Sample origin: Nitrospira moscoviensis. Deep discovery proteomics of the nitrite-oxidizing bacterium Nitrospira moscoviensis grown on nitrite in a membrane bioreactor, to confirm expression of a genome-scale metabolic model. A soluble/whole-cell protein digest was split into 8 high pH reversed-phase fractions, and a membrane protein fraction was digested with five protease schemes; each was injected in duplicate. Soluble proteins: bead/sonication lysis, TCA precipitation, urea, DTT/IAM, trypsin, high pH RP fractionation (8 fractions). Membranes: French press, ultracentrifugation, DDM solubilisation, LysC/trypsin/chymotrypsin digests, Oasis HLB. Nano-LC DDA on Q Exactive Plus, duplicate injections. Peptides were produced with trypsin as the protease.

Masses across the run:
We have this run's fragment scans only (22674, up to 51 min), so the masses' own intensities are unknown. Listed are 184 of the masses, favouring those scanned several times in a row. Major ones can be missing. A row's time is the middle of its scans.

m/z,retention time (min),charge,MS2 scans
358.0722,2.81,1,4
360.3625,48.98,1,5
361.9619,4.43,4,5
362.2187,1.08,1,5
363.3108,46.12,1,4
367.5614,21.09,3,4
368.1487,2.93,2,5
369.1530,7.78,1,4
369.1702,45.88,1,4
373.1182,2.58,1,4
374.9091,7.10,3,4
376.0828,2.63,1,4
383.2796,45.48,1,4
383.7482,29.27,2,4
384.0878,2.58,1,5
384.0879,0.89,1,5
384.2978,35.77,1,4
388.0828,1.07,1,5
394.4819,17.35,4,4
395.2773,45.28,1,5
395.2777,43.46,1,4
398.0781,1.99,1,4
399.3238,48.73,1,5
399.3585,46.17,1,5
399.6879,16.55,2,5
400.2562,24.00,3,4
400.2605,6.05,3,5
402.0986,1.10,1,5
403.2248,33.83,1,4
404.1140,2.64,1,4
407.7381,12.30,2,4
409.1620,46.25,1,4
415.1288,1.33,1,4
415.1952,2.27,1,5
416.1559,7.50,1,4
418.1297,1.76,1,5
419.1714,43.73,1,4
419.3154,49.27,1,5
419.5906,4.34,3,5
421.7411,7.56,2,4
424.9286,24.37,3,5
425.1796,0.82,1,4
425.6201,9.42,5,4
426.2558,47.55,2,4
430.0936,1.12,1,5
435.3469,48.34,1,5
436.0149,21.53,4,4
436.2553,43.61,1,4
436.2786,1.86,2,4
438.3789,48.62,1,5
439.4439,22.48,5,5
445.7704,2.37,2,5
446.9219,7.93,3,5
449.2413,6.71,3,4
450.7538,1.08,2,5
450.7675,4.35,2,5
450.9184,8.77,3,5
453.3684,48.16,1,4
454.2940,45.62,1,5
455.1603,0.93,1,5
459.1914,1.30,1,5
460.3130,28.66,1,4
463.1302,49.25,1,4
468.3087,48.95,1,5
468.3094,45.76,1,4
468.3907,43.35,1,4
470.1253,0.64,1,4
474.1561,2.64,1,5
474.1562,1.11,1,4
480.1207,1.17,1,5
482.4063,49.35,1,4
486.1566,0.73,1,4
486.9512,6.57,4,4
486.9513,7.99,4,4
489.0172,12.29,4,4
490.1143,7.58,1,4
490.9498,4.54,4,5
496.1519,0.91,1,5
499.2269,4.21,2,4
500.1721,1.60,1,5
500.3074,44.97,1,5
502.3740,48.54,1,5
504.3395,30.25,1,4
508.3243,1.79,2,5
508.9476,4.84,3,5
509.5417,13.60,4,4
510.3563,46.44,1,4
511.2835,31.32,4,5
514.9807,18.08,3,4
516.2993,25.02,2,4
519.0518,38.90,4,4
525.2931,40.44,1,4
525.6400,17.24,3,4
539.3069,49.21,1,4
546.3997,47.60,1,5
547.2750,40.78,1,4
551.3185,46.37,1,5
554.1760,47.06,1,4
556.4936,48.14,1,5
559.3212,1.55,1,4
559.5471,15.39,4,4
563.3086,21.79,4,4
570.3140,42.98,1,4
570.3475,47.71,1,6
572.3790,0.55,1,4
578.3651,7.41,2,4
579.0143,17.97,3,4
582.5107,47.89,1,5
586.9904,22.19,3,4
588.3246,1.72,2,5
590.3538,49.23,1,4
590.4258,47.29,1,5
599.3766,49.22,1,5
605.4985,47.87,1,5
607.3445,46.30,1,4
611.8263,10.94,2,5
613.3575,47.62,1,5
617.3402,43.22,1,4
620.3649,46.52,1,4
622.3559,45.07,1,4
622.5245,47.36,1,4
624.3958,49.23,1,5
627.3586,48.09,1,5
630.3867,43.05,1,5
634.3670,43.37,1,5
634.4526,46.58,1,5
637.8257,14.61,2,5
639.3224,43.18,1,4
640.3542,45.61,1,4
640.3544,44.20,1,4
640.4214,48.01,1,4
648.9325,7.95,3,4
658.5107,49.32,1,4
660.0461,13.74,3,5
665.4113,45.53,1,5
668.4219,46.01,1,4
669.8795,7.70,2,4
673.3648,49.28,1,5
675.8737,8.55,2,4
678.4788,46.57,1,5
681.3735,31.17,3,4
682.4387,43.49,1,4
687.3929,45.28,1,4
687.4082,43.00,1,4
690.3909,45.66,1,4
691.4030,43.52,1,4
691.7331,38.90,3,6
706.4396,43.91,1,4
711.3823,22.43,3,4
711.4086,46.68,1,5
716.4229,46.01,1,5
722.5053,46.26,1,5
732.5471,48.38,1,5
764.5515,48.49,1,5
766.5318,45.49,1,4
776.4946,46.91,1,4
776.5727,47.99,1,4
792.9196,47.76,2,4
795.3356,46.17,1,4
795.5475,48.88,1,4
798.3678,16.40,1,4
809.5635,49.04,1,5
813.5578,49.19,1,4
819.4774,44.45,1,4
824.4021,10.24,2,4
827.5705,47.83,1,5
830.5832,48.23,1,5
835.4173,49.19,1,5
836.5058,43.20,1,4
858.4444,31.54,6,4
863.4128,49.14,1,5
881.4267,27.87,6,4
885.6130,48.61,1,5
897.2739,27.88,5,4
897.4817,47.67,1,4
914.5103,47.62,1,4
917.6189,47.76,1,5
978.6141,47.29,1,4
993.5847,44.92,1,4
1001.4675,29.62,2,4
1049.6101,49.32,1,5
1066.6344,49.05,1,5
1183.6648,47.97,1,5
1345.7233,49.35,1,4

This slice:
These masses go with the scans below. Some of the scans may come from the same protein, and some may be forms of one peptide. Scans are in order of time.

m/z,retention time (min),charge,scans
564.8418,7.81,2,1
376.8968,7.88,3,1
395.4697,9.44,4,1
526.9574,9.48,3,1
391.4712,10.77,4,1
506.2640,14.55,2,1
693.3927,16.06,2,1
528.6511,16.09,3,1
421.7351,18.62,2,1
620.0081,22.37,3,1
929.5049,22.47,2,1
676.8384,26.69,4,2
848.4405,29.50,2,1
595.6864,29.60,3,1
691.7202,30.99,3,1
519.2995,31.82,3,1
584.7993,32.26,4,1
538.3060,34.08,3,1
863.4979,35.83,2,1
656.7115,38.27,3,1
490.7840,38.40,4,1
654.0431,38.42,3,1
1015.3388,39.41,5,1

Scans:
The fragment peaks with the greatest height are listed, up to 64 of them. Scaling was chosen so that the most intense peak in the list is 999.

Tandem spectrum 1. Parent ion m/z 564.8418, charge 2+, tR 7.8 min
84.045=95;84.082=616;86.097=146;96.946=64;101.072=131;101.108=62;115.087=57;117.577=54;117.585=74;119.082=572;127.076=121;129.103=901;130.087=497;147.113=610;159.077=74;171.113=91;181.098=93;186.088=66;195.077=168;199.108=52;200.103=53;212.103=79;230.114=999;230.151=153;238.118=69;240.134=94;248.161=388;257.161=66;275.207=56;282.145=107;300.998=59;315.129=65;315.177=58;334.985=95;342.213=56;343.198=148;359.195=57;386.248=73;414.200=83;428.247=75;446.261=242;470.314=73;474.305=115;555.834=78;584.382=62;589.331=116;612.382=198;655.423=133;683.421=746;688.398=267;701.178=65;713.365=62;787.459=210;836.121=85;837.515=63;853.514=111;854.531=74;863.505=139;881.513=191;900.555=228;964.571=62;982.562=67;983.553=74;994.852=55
Marked peaks:
147.113 → y1 +K
248.161 → y2 +T
446.261 → y4 +PT
159.077 → b2 +TG
315.177 → b3 +R
257.161 → b5^2+ +VV
612.382 → b6 +V
683.421 → b7 +A
342.213 → b7^2+
881.513 → b9 +PT
982.562 → b10 +T
129.103 → y1-H2O
130.087 → y1-NH3
230.151 → y2-H2O
428.247 → y4-H2O
863.505 → b9-H2O
655.423 → a7
555.834 → p-H2O^2+
84.082 → Imm-K-NH3
101.108 → Imm-K
Proposed sequence: TGRVVVAPTTK
Probability: 99%
From: Band 7 domain-containing protein (NITMOv2_1147, A0A0K2G9F0)

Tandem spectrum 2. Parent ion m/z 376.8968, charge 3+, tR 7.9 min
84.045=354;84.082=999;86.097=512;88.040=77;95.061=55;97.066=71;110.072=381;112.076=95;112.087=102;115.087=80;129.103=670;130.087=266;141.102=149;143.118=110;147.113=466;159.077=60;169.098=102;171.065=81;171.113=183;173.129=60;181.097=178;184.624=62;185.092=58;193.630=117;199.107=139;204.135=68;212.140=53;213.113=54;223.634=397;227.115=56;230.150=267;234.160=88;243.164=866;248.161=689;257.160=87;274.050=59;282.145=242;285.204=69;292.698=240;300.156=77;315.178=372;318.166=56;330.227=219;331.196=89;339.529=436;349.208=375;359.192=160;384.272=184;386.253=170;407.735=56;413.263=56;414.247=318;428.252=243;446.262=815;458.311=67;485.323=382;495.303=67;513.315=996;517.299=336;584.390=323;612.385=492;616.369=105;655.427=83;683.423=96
Same neutral mass as scan 1, in a different charge state and at about the same time. Recurring here: scan 1's b2, b3, b5^2+, b6, b7, y1, y2 and y4.
Marked peaks:
147.113 → y1 +K
248.161 → y2 +T
349.208 → y3 +T
446.262 → y4 +P
223.634 → y4^2+
517.299 → y5 +A
616.369 → y6 +V
159.077 → b2 +TG
315.178 → b3 +R
414.247 → b4 +V
513.315 → b5 +V
257.160 → b5^2+
612.385 → b6 +V
683.423 → b7 +A
129.103 → y1-H2O
130.087 → y1-NH3
230.150 → y2-H2O
331.196 → y3-H2O
428.252 → y4-H2O
495.303 → b5-H2O
386.253 → a4
485.323 → a5
584.390 → a6
655.427 → a7
141.102 → internal-AP-CO
143.118 → internal-VA-CO
169.098 → internal-AP
171.113 → internal-VA
181.097 → internal-PT-H2O
199.107 → internal-PT
282.145 → internal-PTT-H2O
300.156 → internal-PTT
84.082 → Imm-K-NH3
112.087 → Imm-R-NH3
Proposed sequence: TGRVVVAPTTK
Probability: 99%
From: Band 7 domain-containing protein (NITMOv2_1147, A0A0K2G9F0)

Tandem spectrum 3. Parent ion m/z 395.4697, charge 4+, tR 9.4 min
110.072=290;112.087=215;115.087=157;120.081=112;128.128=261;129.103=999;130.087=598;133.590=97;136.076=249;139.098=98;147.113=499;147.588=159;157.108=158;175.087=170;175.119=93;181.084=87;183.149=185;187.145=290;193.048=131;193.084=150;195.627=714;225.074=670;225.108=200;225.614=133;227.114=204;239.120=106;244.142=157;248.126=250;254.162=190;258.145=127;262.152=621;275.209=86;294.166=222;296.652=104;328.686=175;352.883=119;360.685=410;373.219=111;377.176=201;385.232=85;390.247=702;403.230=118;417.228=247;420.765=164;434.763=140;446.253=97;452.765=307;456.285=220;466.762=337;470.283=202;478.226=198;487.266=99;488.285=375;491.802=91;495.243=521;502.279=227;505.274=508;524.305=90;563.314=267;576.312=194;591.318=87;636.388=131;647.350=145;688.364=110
Marked peaks:
147.113 → y1 +K
390.247 → y3 +SR
195.627 → y3^2+
505.274 → y4 +D
576.312 → y5 +A
647.350 → y6 +A
254.162 → b2 +RP
360.685 → b5^2+ +M(ox)YR
417.228 → b6^2+ +L
466.762 → b7^2+ +V
502.279 → b8^2+ +A
129.103 → y1-H2O
130.087 → y1-NH3
373.219 → y3-NH3
487.266 → y4-H2O
112.087 → Imm-R-NH3
136.076 → Imm-Y
Proposed sequence: RPM(ox)YRLVAADSRK
Probability: 99%
From: Small ribosomal subunit protein bS16 (rpsP, A0A0K2GGK0)

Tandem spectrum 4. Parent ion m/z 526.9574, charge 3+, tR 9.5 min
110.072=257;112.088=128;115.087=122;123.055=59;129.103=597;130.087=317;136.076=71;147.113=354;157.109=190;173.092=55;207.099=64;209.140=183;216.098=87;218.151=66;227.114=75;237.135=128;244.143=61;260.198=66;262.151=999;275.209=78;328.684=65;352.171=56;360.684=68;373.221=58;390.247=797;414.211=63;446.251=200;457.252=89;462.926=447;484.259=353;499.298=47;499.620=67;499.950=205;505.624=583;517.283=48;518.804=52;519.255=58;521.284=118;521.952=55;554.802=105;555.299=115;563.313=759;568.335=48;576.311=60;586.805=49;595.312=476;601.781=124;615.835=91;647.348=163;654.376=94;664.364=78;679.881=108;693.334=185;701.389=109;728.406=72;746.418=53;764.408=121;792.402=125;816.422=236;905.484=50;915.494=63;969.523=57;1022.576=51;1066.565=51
Same neutral mass as scan 3, in a different charge state and at about the same time. Recurring here: that scan's b5^2+, y1, y3, y5 and y6.
Marked peaks:
147.113 → y1 +K
390.247 → y3 +SR
576.311 → y5 +AD
647.348 → y6 +A
746.418 → y7 +V
360.684 → b5^2+
595.312 → b10^2+
129.103 → y1-H2O
130.087 → y1-NH3
373.221 → y3-NH3
728.406 → y7-H2O
499.298 → y9-H2O^2+
237.135 → b2-NH3
352.171 → b5-NH3^2+
816.422 → b6-NH3
915.494 → b7-NH3
505.624 → p-CH4SO^3+
521.284 → p-NH3^3+
112.088 → Imm-R-NH3
136.076 → Imm-Y
Proposed sequence: RPM(ox)YRLVAADSRK
Probability: 99%
From: Small ribosomal subunit protein bS16 (rpsP, A0A0K2GGK0)

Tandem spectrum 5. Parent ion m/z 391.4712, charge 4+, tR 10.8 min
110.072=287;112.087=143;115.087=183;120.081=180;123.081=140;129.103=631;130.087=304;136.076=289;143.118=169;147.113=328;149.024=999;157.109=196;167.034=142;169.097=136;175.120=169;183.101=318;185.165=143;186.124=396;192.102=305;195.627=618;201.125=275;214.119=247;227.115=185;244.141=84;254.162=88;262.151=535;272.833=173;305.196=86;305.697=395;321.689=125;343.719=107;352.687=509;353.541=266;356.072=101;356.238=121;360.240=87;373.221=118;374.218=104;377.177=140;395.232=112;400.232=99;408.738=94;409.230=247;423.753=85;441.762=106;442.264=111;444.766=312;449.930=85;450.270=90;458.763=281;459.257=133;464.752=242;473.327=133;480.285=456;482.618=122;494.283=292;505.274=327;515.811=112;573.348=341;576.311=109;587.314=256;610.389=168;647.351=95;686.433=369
Against scan 3, this peptide measures about 15.99 Da lighter. Recurring here: scan 3's b2, y1, y3^2+, y4, y5 and y6. Moved by the same mass, divided by the ion's charge: scan 3's b5^2+ to 352.687, b6^2+ to 409.230, b7^2+ to 458.763, b8^2+ to 494.283.
Marked peaks:
147.113 → y1 +K
195.627 → y3^2+ +SR
505.274 → y4 +D
169.097 → y4^3+
576.311 → y5 +A
647.351 → y6 +A
254.162 → b2 +RP
352.687 → b5^2+ +MYR
409.230 → b6^2+ +L
458.763 → b7^2+ +V
494.283 → b8^2+ +A
353.541 → b9^3+ +A
587.314 → b10^2+ +D
129.103 → y1-H2O
130.087 → y1-NH3
373.221 → y3-NH3
112.087 → Imm-R-NH3
136.076 → Imm-Y
Proposed sequence: RPMYRLVAADSRK
Probability: 99%
From: Small ribosomal subunit protein bS16 (rpsP, A0A0K2GGK0)

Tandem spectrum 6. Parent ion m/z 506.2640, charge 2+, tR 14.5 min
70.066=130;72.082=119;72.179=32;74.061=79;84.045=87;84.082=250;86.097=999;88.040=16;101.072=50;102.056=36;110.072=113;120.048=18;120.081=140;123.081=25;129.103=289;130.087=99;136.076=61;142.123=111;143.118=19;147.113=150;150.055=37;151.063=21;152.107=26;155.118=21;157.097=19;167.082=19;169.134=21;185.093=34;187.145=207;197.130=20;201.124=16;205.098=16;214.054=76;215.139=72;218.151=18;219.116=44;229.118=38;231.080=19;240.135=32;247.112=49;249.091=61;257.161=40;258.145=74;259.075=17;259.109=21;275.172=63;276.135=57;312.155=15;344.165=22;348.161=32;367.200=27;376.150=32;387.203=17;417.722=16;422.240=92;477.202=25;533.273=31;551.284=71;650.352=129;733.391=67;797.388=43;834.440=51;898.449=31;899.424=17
Marked peaks:
147.113 → y1 +K
275.172 → y2 +Q
422.240 → y3 +F
551.284 → y4 +E
650.352 → y5 +V
797.388 → y6 +M(ox)
215.139 → b2 +IT
129.103 → y1-H2O
130.087 → y1-NH3
257.161 → y2-H2O
258.145 → y2-NH3
533.273 → y4-H2O
733.391 → y6-CH4SO
834.440 → y7-CH4SO
197.130 → b2-H2O
344.165 → b3-H2O
187.145 → a2
201.124 → internal-VE-CO
219.116 → internal-M(ox)V-CO
229.118 → internal-VE
231.080 → internal-TM(ox)-H2O
247.112 → internal-M(ox)V
249.091 → internal-TM(ox)
276.135 → internal-FQ
348.161 → internal-TM(ox)V
477.202 → internal-TM(ox)VE
72.082 → Imm-V
74.061 → Imm-T
84.045 → Imm-E-H2O
84.082 → Imm-K-NH3
86.097 → Imm-L/I
101.072 → Imm-Q
102.056 → Imm-E
120.081 → Imm-F
Proposed sequence: ITM(ox)VEFQK
Probability: 99%
From: Band 7 domain-containing protein (NITMOv2_1147, A0A0K2G9F0)

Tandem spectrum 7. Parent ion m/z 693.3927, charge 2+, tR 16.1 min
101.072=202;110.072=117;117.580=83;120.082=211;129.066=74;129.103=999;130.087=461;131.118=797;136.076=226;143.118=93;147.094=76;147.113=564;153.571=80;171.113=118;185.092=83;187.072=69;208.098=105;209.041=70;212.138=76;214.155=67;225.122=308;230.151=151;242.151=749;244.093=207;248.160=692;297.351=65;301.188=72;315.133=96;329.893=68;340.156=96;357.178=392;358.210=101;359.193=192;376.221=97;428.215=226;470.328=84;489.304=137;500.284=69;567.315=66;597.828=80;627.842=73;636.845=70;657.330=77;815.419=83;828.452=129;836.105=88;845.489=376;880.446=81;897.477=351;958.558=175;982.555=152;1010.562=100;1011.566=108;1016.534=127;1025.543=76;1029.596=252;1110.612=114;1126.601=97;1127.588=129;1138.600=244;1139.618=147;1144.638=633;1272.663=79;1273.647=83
Marked peaks:
147.113 → y1 +K
248.160 → y2 +T
376.221 → y3 +Q
489.304 → y4 +I
845.489 → y7 +ARE
958.558 → y8 +I
1029.596 → y9 +A
1144.638 → y10 +D
636.845 → y11^2+ +Q
242.151 → b2 +LQ
357.178 → b3 +D
428.215 → b4 +A
897.477 → b8
1010.562 → b9 +I
129.103 → y1-H2O
130.087 → y1-NH3
230.151 → y2-H2O
358.210 → y3-H2O
359.193 → y3-NH3
828.452 → y7-NH3
1127.588 → y10-NH3
627.842 → y11-H2O^2+
225.122 → b2-NH3
340.156 → b3-NH3
880.446 → b8-NH3
214.155 → a2
187.072 → internal-DA
244.093 → internal-QD
315.133 → internal-QDA
101.072 → Imm-Q
1011.566 → b9 13C
Proposed sequence: LQDAIAREIQTK
Probability: 99%
From: Band 7 domain-containing protein (NITMOv2_1147, A0A0K2G9F0)

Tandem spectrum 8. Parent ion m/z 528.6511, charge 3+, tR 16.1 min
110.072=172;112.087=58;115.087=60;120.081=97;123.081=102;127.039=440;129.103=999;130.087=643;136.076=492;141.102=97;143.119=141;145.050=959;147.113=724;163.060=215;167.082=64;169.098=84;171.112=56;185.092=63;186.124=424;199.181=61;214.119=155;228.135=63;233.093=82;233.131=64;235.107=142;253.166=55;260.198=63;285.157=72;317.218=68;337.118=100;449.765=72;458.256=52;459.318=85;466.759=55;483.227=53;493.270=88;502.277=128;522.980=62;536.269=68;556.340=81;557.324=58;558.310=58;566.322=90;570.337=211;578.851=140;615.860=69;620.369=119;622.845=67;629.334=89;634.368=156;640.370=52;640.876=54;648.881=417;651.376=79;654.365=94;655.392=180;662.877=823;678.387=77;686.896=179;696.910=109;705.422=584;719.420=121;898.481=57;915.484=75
Marked peaks:
147.113 → y1 +K
260.198 → y2 +I
317.218 → y3 +G
629.334 → b6
449.765 → b8^2+ +LR
570.337 → b11^2+ +LGA
634.368 → b12^2+ +Q
662.877 → b13^2+ +G
719.420 → b14^2+ +I
129.103 → y1-H2O
130.087 → y1-NH3
705.422 → y14-H2O^2+
654.365 → b13-NH3^2+
522.980 → p-NH3^3+
112.087 → Imm-R-NH3
Proposed sequence: RSVQSALRLGAQGIK
Probability: 99%
From: Small ribosomal subunit protein uS3 (rpsC, A0A0K2G9M2)

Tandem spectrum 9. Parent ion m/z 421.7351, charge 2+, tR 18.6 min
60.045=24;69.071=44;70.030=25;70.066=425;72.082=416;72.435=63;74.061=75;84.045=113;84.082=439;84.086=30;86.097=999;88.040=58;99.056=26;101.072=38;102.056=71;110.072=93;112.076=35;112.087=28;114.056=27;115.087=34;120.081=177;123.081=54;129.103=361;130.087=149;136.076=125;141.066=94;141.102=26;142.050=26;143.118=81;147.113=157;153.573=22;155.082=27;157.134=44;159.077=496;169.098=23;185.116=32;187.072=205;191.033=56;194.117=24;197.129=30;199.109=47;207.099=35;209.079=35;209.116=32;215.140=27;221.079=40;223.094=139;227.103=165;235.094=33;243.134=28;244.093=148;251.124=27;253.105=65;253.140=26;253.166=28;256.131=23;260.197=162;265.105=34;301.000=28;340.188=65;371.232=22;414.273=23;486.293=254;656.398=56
Marked peaks:
147.113 → y1 +K
260.197 → y2 +L
486.293 → y4 +PE
656.398 → y6 +GL
187.072 → b2 +DA
244.093 → b3 +G
129.103 → y1-H2O
130.087 → y1-NH3
371.232 → y3-H2O
88.040 → a1
159.077 → a2
199.109 → internal-PE-CO
215.140 → internal-EL-CO
227.103 → internal-PE
243.134 → internal-EL
340.188 → internal-LPE
70.066 → Imm-P
84.045 → Imm-E-H2O
84.082 → Imm-K-NH3
86.097 → Imm-L/I
102.056 → Imm-E
Proposed sequence: DAGLPELK
Probability: 95%
From: Small ribosomal subunit protein bS16 (rpsP, A0A0K2GGK0)

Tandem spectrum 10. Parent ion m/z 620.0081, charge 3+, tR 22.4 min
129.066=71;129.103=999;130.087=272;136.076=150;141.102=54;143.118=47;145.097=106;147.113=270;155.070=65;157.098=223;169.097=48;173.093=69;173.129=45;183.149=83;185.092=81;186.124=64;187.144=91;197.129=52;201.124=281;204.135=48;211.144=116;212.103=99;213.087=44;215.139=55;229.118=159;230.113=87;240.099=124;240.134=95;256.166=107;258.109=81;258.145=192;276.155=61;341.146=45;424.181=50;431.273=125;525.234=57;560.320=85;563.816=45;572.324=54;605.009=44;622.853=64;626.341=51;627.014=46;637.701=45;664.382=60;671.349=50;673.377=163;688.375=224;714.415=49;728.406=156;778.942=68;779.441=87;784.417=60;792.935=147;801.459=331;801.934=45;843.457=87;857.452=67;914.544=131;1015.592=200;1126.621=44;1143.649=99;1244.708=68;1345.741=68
Marked peaks:
147.113 → y1 +K
431.273 → y3 +QR
560.320 → y4 +E
688.375 → y5 +Q
801.459 → y6 +I
914.544 → y7 +I
1015.592 → y8 +T
1143.649 → y9 +Q
572.324 → y9^2+
1244.708 → y10 +T
622.853 → y10^2+
1345.741 → y11 +T
673.377 → y11^2+
801.934 → y13^2+ +EQ
157.098 → b2 +GV
256.166 → b3 +V
130.087 → y1-NH3
671.349 → y5-NH3
1126.621 → y9-NH3
563.816 → y9-NH3^2+
728.406 → y12-H2O^2+
129.103 → a2
187.144 → internal-TI-CO
197.129 → internal-TI-H2O
201.124 → internal-VE-CO
212.103 → internal-QT-H2O
215.139 → internal-TI
229.118 → internal-VE
230.113 → internal-QT
240.099 → internal-EQ-H2O
258.109 → internal-EQ
Proposed sequence: GVVEQTTQTIIQEQRK
Probability: 99%
From: Band 7 domain-containing protein (NITMOv2_1147, A0A0K2G9F0)

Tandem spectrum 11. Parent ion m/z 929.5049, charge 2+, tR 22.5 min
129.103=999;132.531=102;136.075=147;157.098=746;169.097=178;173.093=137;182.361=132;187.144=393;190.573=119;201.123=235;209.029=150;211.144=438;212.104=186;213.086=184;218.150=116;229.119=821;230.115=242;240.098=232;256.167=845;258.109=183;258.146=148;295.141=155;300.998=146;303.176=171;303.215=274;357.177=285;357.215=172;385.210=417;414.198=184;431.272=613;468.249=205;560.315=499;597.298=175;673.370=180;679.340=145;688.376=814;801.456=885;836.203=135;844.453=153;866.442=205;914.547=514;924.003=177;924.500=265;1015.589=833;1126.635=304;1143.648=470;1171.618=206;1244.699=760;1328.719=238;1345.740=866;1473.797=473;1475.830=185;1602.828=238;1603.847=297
The same neutral mass as scan 10, in a different charge state and at about the same time. The peaks in common include that scan's y5, y6, y7, y8, y9, y10, y11 and y11^2+.
Marked peaks:
303.215 → y2 +RK
431.272 → y3 +Q
560.315 → y4 +E
688.376 → y5 +Q
801.456 → y6 +I
914.547 → y7 +I
1015.589 → y8 +T
1143.648 → y9 +Q
1244.699 → y10 +T
1345.740 → y11 +T
673.370 → y11^2+
1473.797 → y12 +Q
1602.828 → y13 +E
157.098 → b2 +GV
256.167 → b3 +V
385.210 → b4 +E
1126.635 → y9-NH3
1328.719 → y11-NH3
597.298 → b6-NH3
129.103 → a2
357.215 → a4
201.123 → internal-VE-CO
212.104 → internal-QT-H2O
229.119 → internal-VE
230.115 → internal-QT
240.098 → internal-EQ-H2O
258.109 → internal-EQ
357.177 → internal-VEQ
Proposed sequence: GVVEQTTQTIIQEQRK
Probability: 99%
From: Band 7 domain-containing protein (NITMOv2_1147, A0A0K2G9F0)

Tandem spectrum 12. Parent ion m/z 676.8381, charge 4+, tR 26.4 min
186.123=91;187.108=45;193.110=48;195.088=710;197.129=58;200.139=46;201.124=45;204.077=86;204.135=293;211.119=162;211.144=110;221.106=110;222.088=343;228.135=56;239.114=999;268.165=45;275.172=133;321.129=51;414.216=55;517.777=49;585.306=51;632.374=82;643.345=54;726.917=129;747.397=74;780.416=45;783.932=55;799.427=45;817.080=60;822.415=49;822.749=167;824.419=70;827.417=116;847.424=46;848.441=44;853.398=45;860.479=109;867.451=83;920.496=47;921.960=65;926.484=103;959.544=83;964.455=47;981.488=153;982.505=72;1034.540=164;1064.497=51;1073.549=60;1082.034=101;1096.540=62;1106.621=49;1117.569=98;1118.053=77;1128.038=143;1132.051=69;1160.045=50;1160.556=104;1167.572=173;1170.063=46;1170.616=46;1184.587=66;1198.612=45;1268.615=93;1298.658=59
Marked peaks:
204.135 → y2 +GK
275.172 → y3 +A
780.416 → y6 +RWY
867.451 → y7 +S
981.488 → y8 +N
1167.572 → y9 +W
1268.615 → y10 +T
1128.038 → y18^2+
1184.587 → y19^2+ +I
822.415 → y20^3+ +P
239.114 → b2 +TH
186.123 → y2-H2O
187.108 → y2-NH3
221.106 → b2-H2O
211.119 → a2
268.165 → internal-PIG
822.749 → y20^3+ 13C
Proposed sequence: THPIGYRLGYNYTWNSRWYAGK picked at isotope +1
Probability: 90%
From: Small ribosomal subunit protein uS3 (rpsC, A0A0K2G9M2)

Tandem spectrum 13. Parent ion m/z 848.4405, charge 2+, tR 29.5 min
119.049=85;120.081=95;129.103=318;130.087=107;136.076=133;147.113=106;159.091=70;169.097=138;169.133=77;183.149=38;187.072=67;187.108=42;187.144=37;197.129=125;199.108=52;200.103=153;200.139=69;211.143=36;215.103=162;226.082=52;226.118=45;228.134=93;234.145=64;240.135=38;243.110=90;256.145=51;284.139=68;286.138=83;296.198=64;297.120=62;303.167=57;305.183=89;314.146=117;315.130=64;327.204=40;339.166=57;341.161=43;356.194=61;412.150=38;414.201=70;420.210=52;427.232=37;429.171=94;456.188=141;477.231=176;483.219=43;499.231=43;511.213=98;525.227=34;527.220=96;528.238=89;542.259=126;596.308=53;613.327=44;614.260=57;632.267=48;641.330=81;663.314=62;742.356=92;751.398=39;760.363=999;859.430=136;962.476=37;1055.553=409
Marked peaks:
147.113 → y1 +K
234.145 → y2 +S
305.183 → y3 +A
420.210 → y4 +D
477.231 → y5 +G
663.314 → y6 +W
760.363 → y7 +P
859.430 → y8 +V
1055.553 → y10 +PV
215.103 → b2 +VD
286.138 → b3 +A
414.201 → b4 +Q
528.238 → b5 +N
641.330 → b6 +L
129.103 → y1-H2O
130.087 → y1-NH3
742.356 → y7-H2O
511.213 → b5-NH3
187.108 → a2
613.327 → a6
169.133 → internal-PV-CO
183.149 → internal-LP-CO
187.072 → internal-DA
197.129 → internal-PV
200.103 → internal-AQ
200.139 → internal-NL-CO
211.143 → internal-LP
228.134 → internal-NL
243.110 → internal-QN
256.145 → internal-PW-CO
284.139 → internal-PW
296.198 → internal-PVV
314.146 → internal-AQN
315.130 → internal-DAQ
341.161 → internal-PWG
356.194 → internal-QNL
427.232 → internal-AQNL
429.171 → internal-DAQN
456.188 → internal-PWGD
614.260 → internal-PWGDAS
159.091 → Imm-W
Proposed sequence: VDAQNLPVVPWGDASK
Probability: 99%
From: Putative periplasmic serine endoprotease DegP-like (NITMOv2_0222, A0A0K2G6R1)

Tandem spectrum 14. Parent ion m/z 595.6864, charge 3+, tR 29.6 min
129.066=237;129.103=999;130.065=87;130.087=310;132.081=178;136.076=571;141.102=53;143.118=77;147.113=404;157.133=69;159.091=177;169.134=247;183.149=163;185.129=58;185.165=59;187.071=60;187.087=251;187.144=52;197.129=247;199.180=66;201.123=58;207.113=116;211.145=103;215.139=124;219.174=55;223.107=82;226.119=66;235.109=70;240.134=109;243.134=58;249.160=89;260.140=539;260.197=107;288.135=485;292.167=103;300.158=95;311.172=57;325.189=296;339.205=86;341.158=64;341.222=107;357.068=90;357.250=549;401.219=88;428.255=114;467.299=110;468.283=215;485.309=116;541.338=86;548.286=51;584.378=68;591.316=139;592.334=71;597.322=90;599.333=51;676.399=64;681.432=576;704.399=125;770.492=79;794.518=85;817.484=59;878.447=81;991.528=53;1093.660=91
Marked peaks:
147.113 → y1 +K
260.197 → y2 +L
357.250 → y3 +P
485.309 → y4 +Q
584.378 → y5 +V
681.432 → y6 +P
341.222 → y6^2+
794.518 → y7 +L
1093.660 → y10 +GEL
288.135 → b2 +TW
401.219 → b3 +I
878.447 → b7
991.528 → b8 +L
129.103 → y1-H2O
130.087 → y1-NH3
467.299 → y4-H2O
468.283 → y4-NH3
592.334 → b10-H2O^2+
260.140 → a2
169.134 → internal-PV-CO
183.149 → internal-LP-CO
187.071 → internal-GE
197.129 → internal-PV
211.145 → internal-LP
215.139 → internal-EL-CO
226.119 → internal-QP
243.134 → internal-EL
292.167 → internal-YK
300.158 → internal-GEL
325.189 → internal-PVQ
339.205 → internal-QPL
428.255 → internal-KGEL
136.076 → Imm-Y
159.091 → Imm-W
Proposed sequence: TWIYKGELLPVQPLK
Probability: 99%
From: Small ribosomal subunit protein uS3 (rpsC, A0A0K2G9M2)

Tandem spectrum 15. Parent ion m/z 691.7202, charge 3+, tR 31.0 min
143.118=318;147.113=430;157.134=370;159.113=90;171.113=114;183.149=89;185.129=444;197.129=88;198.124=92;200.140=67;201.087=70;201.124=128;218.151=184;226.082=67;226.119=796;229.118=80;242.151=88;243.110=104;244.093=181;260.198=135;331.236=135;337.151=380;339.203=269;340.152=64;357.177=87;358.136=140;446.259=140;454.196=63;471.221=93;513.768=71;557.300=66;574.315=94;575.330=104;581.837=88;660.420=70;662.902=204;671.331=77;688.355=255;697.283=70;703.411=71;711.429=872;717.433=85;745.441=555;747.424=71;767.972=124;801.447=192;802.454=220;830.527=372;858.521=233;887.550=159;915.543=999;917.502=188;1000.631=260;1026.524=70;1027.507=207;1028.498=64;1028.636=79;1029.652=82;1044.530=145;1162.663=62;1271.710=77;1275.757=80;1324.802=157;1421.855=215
Marked peaks:
147.113 → y1 +K
218.151 → y2 +A
331.236 → y3 +L
446.259 → y4 +D
574.315 → y5 +Q
688.355 → y6 +N
801.447 → y7 +L
1044.530 → y9 +QD
575.330 → b5
745.441 → b7 +LG
858.521 → b8 +I
915.543 → b9 +G
1028.636 → b10 +I
1271.710 → b12 +QD
200.140 → y2-H2O
201.124 → y2-NH3
557.300 → y5-NH3
671.331 → y6-NH3
1026.524 → y9-H2O
1027.507 → y9-NH3
513.768 → y9-H2O^2+
198.124 → b4-NH3^2+
830.527 → a8
887.550 → a9
1000.631 → a10
357.177 → internal-IQD
358.136 → internal-NQD
471.221 → internal-QDLN
802.454 → y7 13C
Proposed sequence: VVRGYLGIGIQDLNQDLAK picked at isotope +1
Probability: 99%
From: Putative periplasmic serine endoprotease DegP-like (NITMOv2_0222, A0A0K2G6R1)

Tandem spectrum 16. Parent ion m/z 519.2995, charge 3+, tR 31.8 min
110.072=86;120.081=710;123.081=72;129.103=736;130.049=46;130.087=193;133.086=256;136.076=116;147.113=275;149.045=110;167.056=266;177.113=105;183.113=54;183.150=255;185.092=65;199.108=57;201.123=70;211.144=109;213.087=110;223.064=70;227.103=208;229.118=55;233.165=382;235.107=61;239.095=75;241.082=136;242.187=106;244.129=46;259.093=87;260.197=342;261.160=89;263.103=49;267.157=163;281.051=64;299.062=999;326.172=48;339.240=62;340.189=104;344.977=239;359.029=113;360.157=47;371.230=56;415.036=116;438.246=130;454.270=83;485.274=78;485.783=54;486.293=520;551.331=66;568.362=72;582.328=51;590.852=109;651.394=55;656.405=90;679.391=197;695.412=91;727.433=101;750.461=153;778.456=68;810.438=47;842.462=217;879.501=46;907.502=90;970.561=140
Compared with scan 9, the neutral mass is about 713.42 Da heavier. Shared peaks include scan 9's y1, y2 and y4.
Marked peaks:
147.113 → y1 +K
260.197 → y2 +L
486.293 → y4 +PE
727.433 → y7 +AGL
842.462 → y8 +D
970.561 → y9 +K
485.783 → y9^2+
590.852 → y11^2+ +PL
261.160 → b2 +IF
129.103 → y1-H2O
130.087 → y1-NH3
242.187 → y2-H2O
371.230 → y3-H2O
233.165 → a2
326.172 → internal-DPL
339.240 → internal-PLK
340.189 → internal-LPE
360.157 → internal-FDP
454.270 → internal-DPLK
582.328 → internal-PLKDAG
120.081 → Imm-F
Proposed sequence: IFDPLKDAGLPELK
Probability: 99%
From: Small ribosomal subunit protein bS16 (rpsP, A0A0K2GGK0)

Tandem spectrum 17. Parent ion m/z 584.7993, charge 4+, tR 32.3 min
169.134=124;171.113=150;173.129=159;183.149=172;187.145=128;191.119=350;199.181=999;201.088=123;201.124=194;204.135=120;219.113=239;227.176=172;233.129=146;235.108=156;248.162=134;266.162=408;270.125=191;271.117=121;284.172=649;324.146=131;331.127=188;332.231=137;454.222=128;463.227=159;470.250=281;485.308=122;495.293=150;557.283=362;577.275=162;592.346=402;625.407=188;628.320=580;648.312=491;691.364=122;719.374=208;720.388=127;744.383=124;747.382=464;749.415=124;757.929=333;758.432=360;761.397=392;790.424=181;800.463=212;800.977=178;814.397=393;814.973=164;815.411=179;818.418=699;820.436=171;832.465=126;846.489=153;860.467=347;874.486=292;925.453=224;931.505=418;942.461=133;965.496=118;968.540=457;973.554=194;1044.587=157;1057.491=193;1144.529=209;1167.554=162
Marked peaks:
284.172 → y2 +HK
470.250 → y3 +W
557.283 → y4 +S
628.320 → y5 +A
814.397 → y6 +W
942.461 → y7 +Q
1057.491 → y8 +D
1144.529 → y9 +S
227.176 → b2 +IL
874.486 → b8
973.554 → b9 +V
1044.587 → b10 +A
761.397 → b14^2+
266.162 → y2-H2O
463.227 → y7-NH3^2+
199.181 → a2
846.489 → a8
331.127 → internal-SDQ
Proposed sequence: ILGERYAAVAFSDQWASWHK picked at isotope +1
Probability: 99%
From: Uncharacterized protein (NITMOv2_1184, A0A0K2G9I3)

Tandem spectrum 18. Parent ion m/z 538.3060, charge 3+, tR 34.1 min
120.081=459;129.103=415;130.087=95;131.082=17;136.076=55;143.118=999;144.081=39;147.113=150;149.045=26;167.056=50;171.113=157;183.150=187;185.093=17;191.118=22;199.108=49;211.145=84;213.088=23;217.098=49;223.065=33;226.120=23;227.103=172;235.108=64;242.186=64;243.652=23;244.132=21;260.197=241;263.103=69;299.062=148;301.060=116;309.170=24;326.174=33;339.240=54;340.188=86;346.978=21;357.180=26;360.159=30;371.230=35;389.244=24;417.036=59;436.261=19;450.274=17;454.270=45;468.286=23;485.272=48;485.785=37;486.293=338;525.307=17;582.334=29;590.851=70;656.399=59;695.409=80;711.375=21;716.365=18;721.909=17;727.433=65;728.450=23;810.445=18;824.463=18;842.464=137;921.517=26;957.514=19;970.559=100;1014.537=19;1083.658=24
Relative to scan 16, the neutral mass is about 57.02 Da heavier. Recurring here: scan 16's y1, y2, y4, y7, y8, y9, y9^2+ and y11^2+.
Marked peaks:
147.113 → y1 +K
260.197 → y2 +L
389.244 → y3 +E
486.293 → y4 +P
243.652 → y4^2+
656.399 → y6 +GL
727.433 → y7 +A
842.464 → y8 +D
970.559 → y9 +K
485.785 → y9^2+
1083.658 → y10 +L
590.851 → y11^2+ +P
721.909 → y13^2+ +FD
171.113 → b2 +GI
957.514 → b9
1014.537 → b10 +G
129.103 → y1-H2O
130.087 → y1-NH3
242.186 → y2-H2O
371.230 → y3-H2O
468.286 → y4-H2O
824.463 → y8-H2O
582.334 → y11-NH3^2+
143.118 → a2
183.150 → internal-PL-CO
185.093 → internal-DP-CO
199.108 → internal-PE-CO
211.145 → internal-PL
213.088 → internal-DP
227.103 → internal-PE
235.108 → internal-FD-CO
244.132 → internal-KD
263.103 → internal-FD
326.174 → internal-DPL
339.240 → internal-PLK
340.188 → internal-LPE
357.180 → internal-DAGL
360.159 → internal-FDP
454.270 → internal-DPLK
525.307 → internal-PLKDA
120.081 → Imm-F
Proposed sequence: GIFDPLKDAGLPELK
Probability: 99%
From: Small ribosomal subunit protein bS16 (rpsP, A0A0K2GGK0)

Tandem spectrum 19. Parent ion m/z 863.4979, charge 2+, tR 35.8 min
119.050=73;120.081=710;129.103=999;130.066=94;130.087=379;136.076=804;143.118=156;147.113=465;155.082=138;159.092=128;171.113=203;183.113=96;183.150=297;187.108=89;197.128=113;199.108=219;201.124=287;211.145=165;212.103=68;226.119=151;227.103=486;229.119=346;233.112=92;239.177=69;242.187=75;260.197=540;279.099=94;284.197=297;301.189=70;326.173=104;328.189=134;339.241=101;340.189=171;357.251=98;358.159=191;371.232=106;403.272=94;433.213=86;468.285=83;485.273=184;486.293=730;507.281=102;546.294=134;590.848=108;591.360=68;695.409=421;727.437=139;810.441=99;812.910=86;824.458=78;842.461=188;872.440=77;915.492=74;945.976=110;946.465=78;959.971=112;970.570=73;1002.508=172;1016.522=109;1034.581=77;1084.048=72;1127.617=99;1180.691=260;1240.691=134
Compared with scan 18, the neutral mass is about 113.09 Da heavier. Shared peaks include that scan's y1, y2, y4, y7, y8, y9 and y11^2+. Shifted by that mass: scan 18's b2 to 284.197 (b3 here), b10 to 1127.617 (b11 here).
Marked peaks:
147.113 → y1 +K
260.197 → y2 +L
486.293 → y4 +PE
727.437 → y7 +AGL
842.461 → y8 +D
970.570 → y9 +K
1180.691 → y11 +PL
590.848 → y11^2+
171.113 → b2 +LG
284.197 → b3 +I
546.294 → b5 +FD
1127.617 → b11
1240.691 → b12 +L
129.103 → y1-H2O
130.087 → y1-NH3
242.187 → y2-H2O
371.232 → y3-H2O
468.285 → y4-H2O
824.458 → y8-H2O
143.118 → a2
326.173 → internal-DPL
339.241 → internal-PLK
340.189 → internal-LPE
120.081 → Imm-F
Proposed sequence: LGIFDPLKDAGLPELK
Probability: 99%
From: Small ribosomal subunit protein bS16 (rpsP, A0A0K2GGK0)

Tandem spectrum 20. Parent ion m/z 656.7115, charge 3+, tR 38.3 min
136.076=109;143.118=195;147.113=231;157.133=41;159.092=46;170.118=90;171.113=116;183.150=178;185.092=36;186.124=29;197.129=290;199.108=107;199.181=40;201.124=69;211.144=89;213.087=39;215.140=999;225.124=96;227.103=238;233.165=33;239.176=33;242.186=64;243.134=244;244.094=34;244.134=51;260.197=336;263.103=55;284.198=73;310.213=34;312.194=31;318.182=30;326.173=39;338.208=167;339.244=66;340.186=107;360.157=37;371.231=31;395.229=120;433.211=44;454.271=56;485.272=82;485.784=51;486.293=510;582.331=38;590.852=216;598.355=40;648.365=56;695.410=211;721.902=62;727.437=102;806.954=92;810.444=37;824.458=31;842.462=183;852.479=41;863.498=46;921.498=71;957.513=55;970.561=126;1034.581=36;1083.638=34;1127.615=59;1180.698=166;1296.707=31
Compared with scan 19, this peptide measures about 242.13 Da heavier. Recurring here: scan 19's y1, y2, y4, y7, y8, y9, y11 and y11^2+.
Marked peaks:
147.113 → y1 +K
260.197 → y2 +L
486.293 → y4 +PE
727.437 → y7 +AGL
842.462 → y8 +D
970.561 → y9 +K
485.784 → y9^2+
1083.638 → y10 +L
1180.698 → y11 +P
590.852 → y11^2+
648.365 → y12^2+ +D
721.902 → y13^2+ +F
806.954 → y15^2+ +GI
863.498 → y16^2+ +L
243.134 → b2 +EI
242.186 → y2-H2O
371.231 → y3-H2O
824.458 → y8-H2O
225.124 → b2-H2O
338.208 → b3-H2O
395.229 → b4-H2O
215.140 → a2
143.118 → internal-LG-CO
171.113 → internal-LG
183.150 → internal-PL-CO
185.092 → internal-DP-CO
199.108 → internal-PE-CO
211.144 → internal-PL
213.087 → internal-DP
227.103 → internal-PE
244.094 → internal-DAG
263.103 → internal-FD
284.198 → internal-ILG
318.182 → internal-GIF
326.173 → internal-DPL
340.186 → internal-LPE
360.157 → internal-FDP
433.211 → internal-GIFD
454.271 → internal-DPLK
Proposed sequence: EILGIFDPLKDAGLPELK
Probability: 99%
From: Small ribosomal subunit protein bS16 (rpsP, A0A0K2GGK0)

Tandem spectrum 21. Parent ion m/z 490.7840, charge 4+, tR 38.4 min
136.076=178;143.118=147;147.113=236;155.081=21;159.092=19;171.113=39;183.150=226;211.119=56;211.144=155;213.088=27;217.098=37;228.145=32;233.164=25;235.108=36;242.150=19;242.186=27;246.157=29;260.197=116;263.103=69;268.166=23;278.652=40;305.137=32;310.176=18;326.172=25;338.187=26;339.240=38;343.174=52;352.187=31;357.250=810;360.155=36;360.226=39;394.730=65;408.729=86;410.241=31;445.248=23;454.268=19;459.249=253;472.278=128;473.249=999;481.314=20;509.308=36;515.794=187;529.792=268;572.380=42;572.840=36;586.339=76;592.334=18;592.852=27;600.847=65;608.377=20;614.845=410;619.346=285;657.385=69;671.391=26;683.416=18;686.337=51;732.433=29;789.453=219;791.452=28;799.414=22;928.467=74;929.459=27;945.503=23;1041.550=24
Marked peaks:
147.113 → y1 +K
260.197 → y2 +L
357.250 → y3 +P
472.278 → y4 +D
619.346 → y5 +F
310.176 → y5^2+
732.433 → y6 +I
789.453 → y7 +G
572.840 → y10^2+ +EIL
228.145 → b2 +AR
343.174 → b3 +D
278.652 → b5^2+ +GR
352.187 → b6^2+ +F
408.729 → b7^2+ +L
945.503 → b8 +E
473.249 → b8^2+
529.792 → b9^2+ +I
586.339 → b10^2+ +L
614.845 → b11^2+ +G
671.391 → b12^2+ +I
242.186 → y2-H2O
339.240 → y3-H2O
454.268 → y4-H2O
211.119 → b2-NH3
686.337 → b6-NH3
799.414 → b7-NH3
928.467 → b8-NH3
1041.550 → b9-NH3
143.118 → internal-LG-CO
171.113 → internal-LG
183.150 → internal-PL-CO
211.144 → internal-PL
213.088 → internal-DP
235.108 → internal-FD-CO
263.103 → internal-FD
326.172 → internal-DPL
360.155 → internal-FDP
Proposed sequence: ARDGRFLEILGIFDPLK
Probability: 99%
From: Small ribosomal subunit protein bS16 (rpsP, A0A0K2GGK0)

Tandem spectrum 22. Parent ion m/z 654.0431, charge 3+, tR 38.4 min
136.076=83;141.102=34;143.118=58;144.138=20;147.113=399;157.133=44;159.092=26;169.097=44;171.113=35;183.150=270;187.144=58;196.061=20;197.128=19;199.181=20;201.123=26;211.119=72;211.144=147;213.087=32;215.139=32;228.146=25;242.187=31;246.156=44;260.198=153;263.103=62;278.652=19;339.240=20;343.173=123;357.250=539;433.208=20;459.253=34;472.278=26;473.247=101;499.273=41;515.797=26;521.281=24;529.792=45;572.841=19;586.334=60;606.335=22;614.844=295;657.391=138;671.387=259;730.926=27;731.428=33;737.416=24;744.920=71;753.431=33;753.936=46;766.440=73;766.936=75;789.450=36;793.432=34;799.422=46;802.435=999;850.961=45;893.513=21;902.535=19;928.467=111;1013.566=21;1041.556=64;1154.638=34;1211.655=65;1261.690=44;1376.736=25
Same neutral mass as scan 21, at another charge and at about the same time. Recurring here: scan 21's b11^2+, b12^2+, y1, y2, y3, y4, y7 and y10^2+.
Marked peaks:
147.113 → y1 +K
260.198 → y2 +L
357.250 → y3 +P
472.278 → y4 +D
789.450 → y7 +GIF
902.535 → y8 +L
572.841 → y10^2+ +EI
228.146 → b2 +AR
343.173 → b3 +D
278.652 → b5^2+ +GR
473.247 → b8^2+ +FLE
529.792 → b9^2+ +I
586.334 → b10^2+ +L
614.844 → b11^2+ +G
671.387 → b12^2+ +I
744.920 → b13^2+ +F
802.435 → b14^2+ +D
850.961 → b15^2+ +P
242.187 → y2-H2O
339.240 → y3-H2O
211.119 → b2-NH3
799.422 → b7-NH3
928.467 → b8-NH3
1041.556 → b9-NH3
521.281 → b9-NH3^2+
1154.638 → b10-NH3
1211.655 → b11-NH3
606.335 → b11-NH3^2+
793.432 → b14-H2O^2+
143.118 → internal-LG-CO
171.113 → internal-LG
183.150 → internal-PL-CO
211.144 → internal-PL
213.087 → internal-DP
263.103 → internal-FD
433.208 → internal-GIFD
Proposed sequence: ARDGRFLEILGIFDPLK
Probability: 99%
From: Small ribosomal subunit protein bS16 (rpsP, A0A0K2GGK0)

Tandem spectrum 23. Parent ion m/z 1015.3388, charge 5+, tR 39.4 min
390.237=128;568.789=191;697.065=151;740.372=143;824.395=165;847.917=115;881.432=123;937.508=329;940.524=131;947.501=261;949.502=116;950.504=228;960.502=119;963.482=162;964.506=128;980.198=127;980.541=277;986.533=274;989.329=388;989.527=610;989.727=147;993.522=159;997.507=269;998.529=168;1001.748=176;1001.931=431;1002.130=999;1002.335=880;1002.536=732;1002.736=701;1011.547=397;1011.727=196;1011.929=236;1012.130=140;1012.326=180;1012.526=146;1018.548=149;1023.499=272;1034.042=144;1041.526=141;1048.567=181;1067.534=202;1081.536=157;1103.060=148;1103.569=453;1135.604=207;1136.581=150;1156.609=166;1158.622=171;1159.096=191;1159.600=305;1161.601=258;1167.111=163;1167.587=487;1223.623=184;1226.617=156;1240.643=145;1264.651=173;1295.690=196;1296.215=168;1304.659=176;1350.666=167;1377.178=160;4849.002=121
Marked peaks: none
Proposed sequence: no peptide assigned

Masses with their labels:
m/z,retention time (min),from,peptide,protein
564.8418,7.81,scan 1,TGRVVVAPTTK,Band 7 domain-containing protein (A0A0K2G9F0)
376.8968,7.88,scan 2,TGRVVVAPTTK,Band 7 domain-containing protein (A0A0K2G9F0)
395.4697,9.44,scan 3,RPM(ox)YRLVAADSRK,rpsP
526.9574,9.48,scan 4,RPM(ox)YRLVAADSRK,rpsP
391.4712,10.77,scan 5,RPMYRLVAADSRK,rpsP
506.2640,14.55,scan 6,ITM(ox)VEFQK,Band 7 domain-containing protein (A0A0K2G9F0)
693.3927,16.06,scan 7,LQDAIAREIQTK,Band 7 domain-containing protein (A0A0K2G9F0)
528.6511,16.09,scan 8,RSVQSALRLGAQGIK,rpsC
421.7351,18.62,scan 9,DAGLPELK,rpsP
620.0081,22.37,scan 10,GVVEQTTQTIIQEQRK,Band 7 domain-containing protein (A0A0K2G9F0)
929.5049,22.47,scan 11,GVVEQTTQTIIQEQRK,Band 7 domain-containing protein (A0A0K2G9F0)
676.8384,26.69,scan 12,THPIGYRLGYNYTWNSRWYAGK picked at isotope +1,rpsC
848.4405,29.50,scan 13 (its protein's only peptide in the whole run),VDAQNLPVVPWGDASK,Putative periplasmic serine endoprotease DegP-like (A0A0K2G6R1) (rests on one peptide)
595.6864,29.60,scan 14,TWIYKGELLPVQPLK,rpsC
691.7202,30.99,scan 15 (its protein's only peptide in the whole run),VVRGYLGIGIQDLNQDLAK picked at isotope +1,Putative periplasmic serine endoprotease DegP-like (A0A0K2G6R1) (rests on one peptide)
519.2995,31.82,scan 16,IFDPLKDAGLPELK,rpsP
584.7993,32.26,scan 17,ILGERYAAVAFSDQWASWHK picked at isotope +1,Uncharacterized protein (A0A0K2G9I3)
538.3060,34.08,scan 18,GIFDPLKDAGLPELK,rpsP
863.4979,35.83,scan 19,LGIFDPLKDAGLPELK,rpsP
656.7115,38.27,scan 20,EILGIFDPLKDAGLPELK,rpsP
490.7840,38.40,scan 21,ARDGRFLEILGIFDPLK,rpsP
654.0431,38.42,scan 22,ARDGRFLEILGIFDPLK,rpsP
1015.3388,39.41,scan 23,not assigned,-

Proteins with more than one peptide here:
- Scans 1, 2, 6, 7, 10 and 11: 4 peptides of Band 7 domain-containing protein (NITMOv2_1147, A0A0K2G9F0). These scans cover residues 54-64, 150-161 and 185-208 of its 278 residues.
- Scans 3, 4, 5, 9, 16, 18, 19, 20, 21 and 22: 7 peptides of Small ribosomal subunit protein bS16 (rpsP, A0A0K2GGK0). These scans cover residues 15-52 of its 96 residues.
- Scans 8, 12 and 14: 3 peptides of Small ribosomal subunit protein uS3 (rpsC, A0A0K2G9M2). These scans cover residues 5-26, 135-149 and 199-213 of its 223 residues.
- Scans 13 and 15: 2 peptides of Putative periplasmic serine endoprotease DegP-like (NITMOv2_0222, A0A0K2G6R1). These scans cover residues 168-183 and 286-304 of its 492 residues.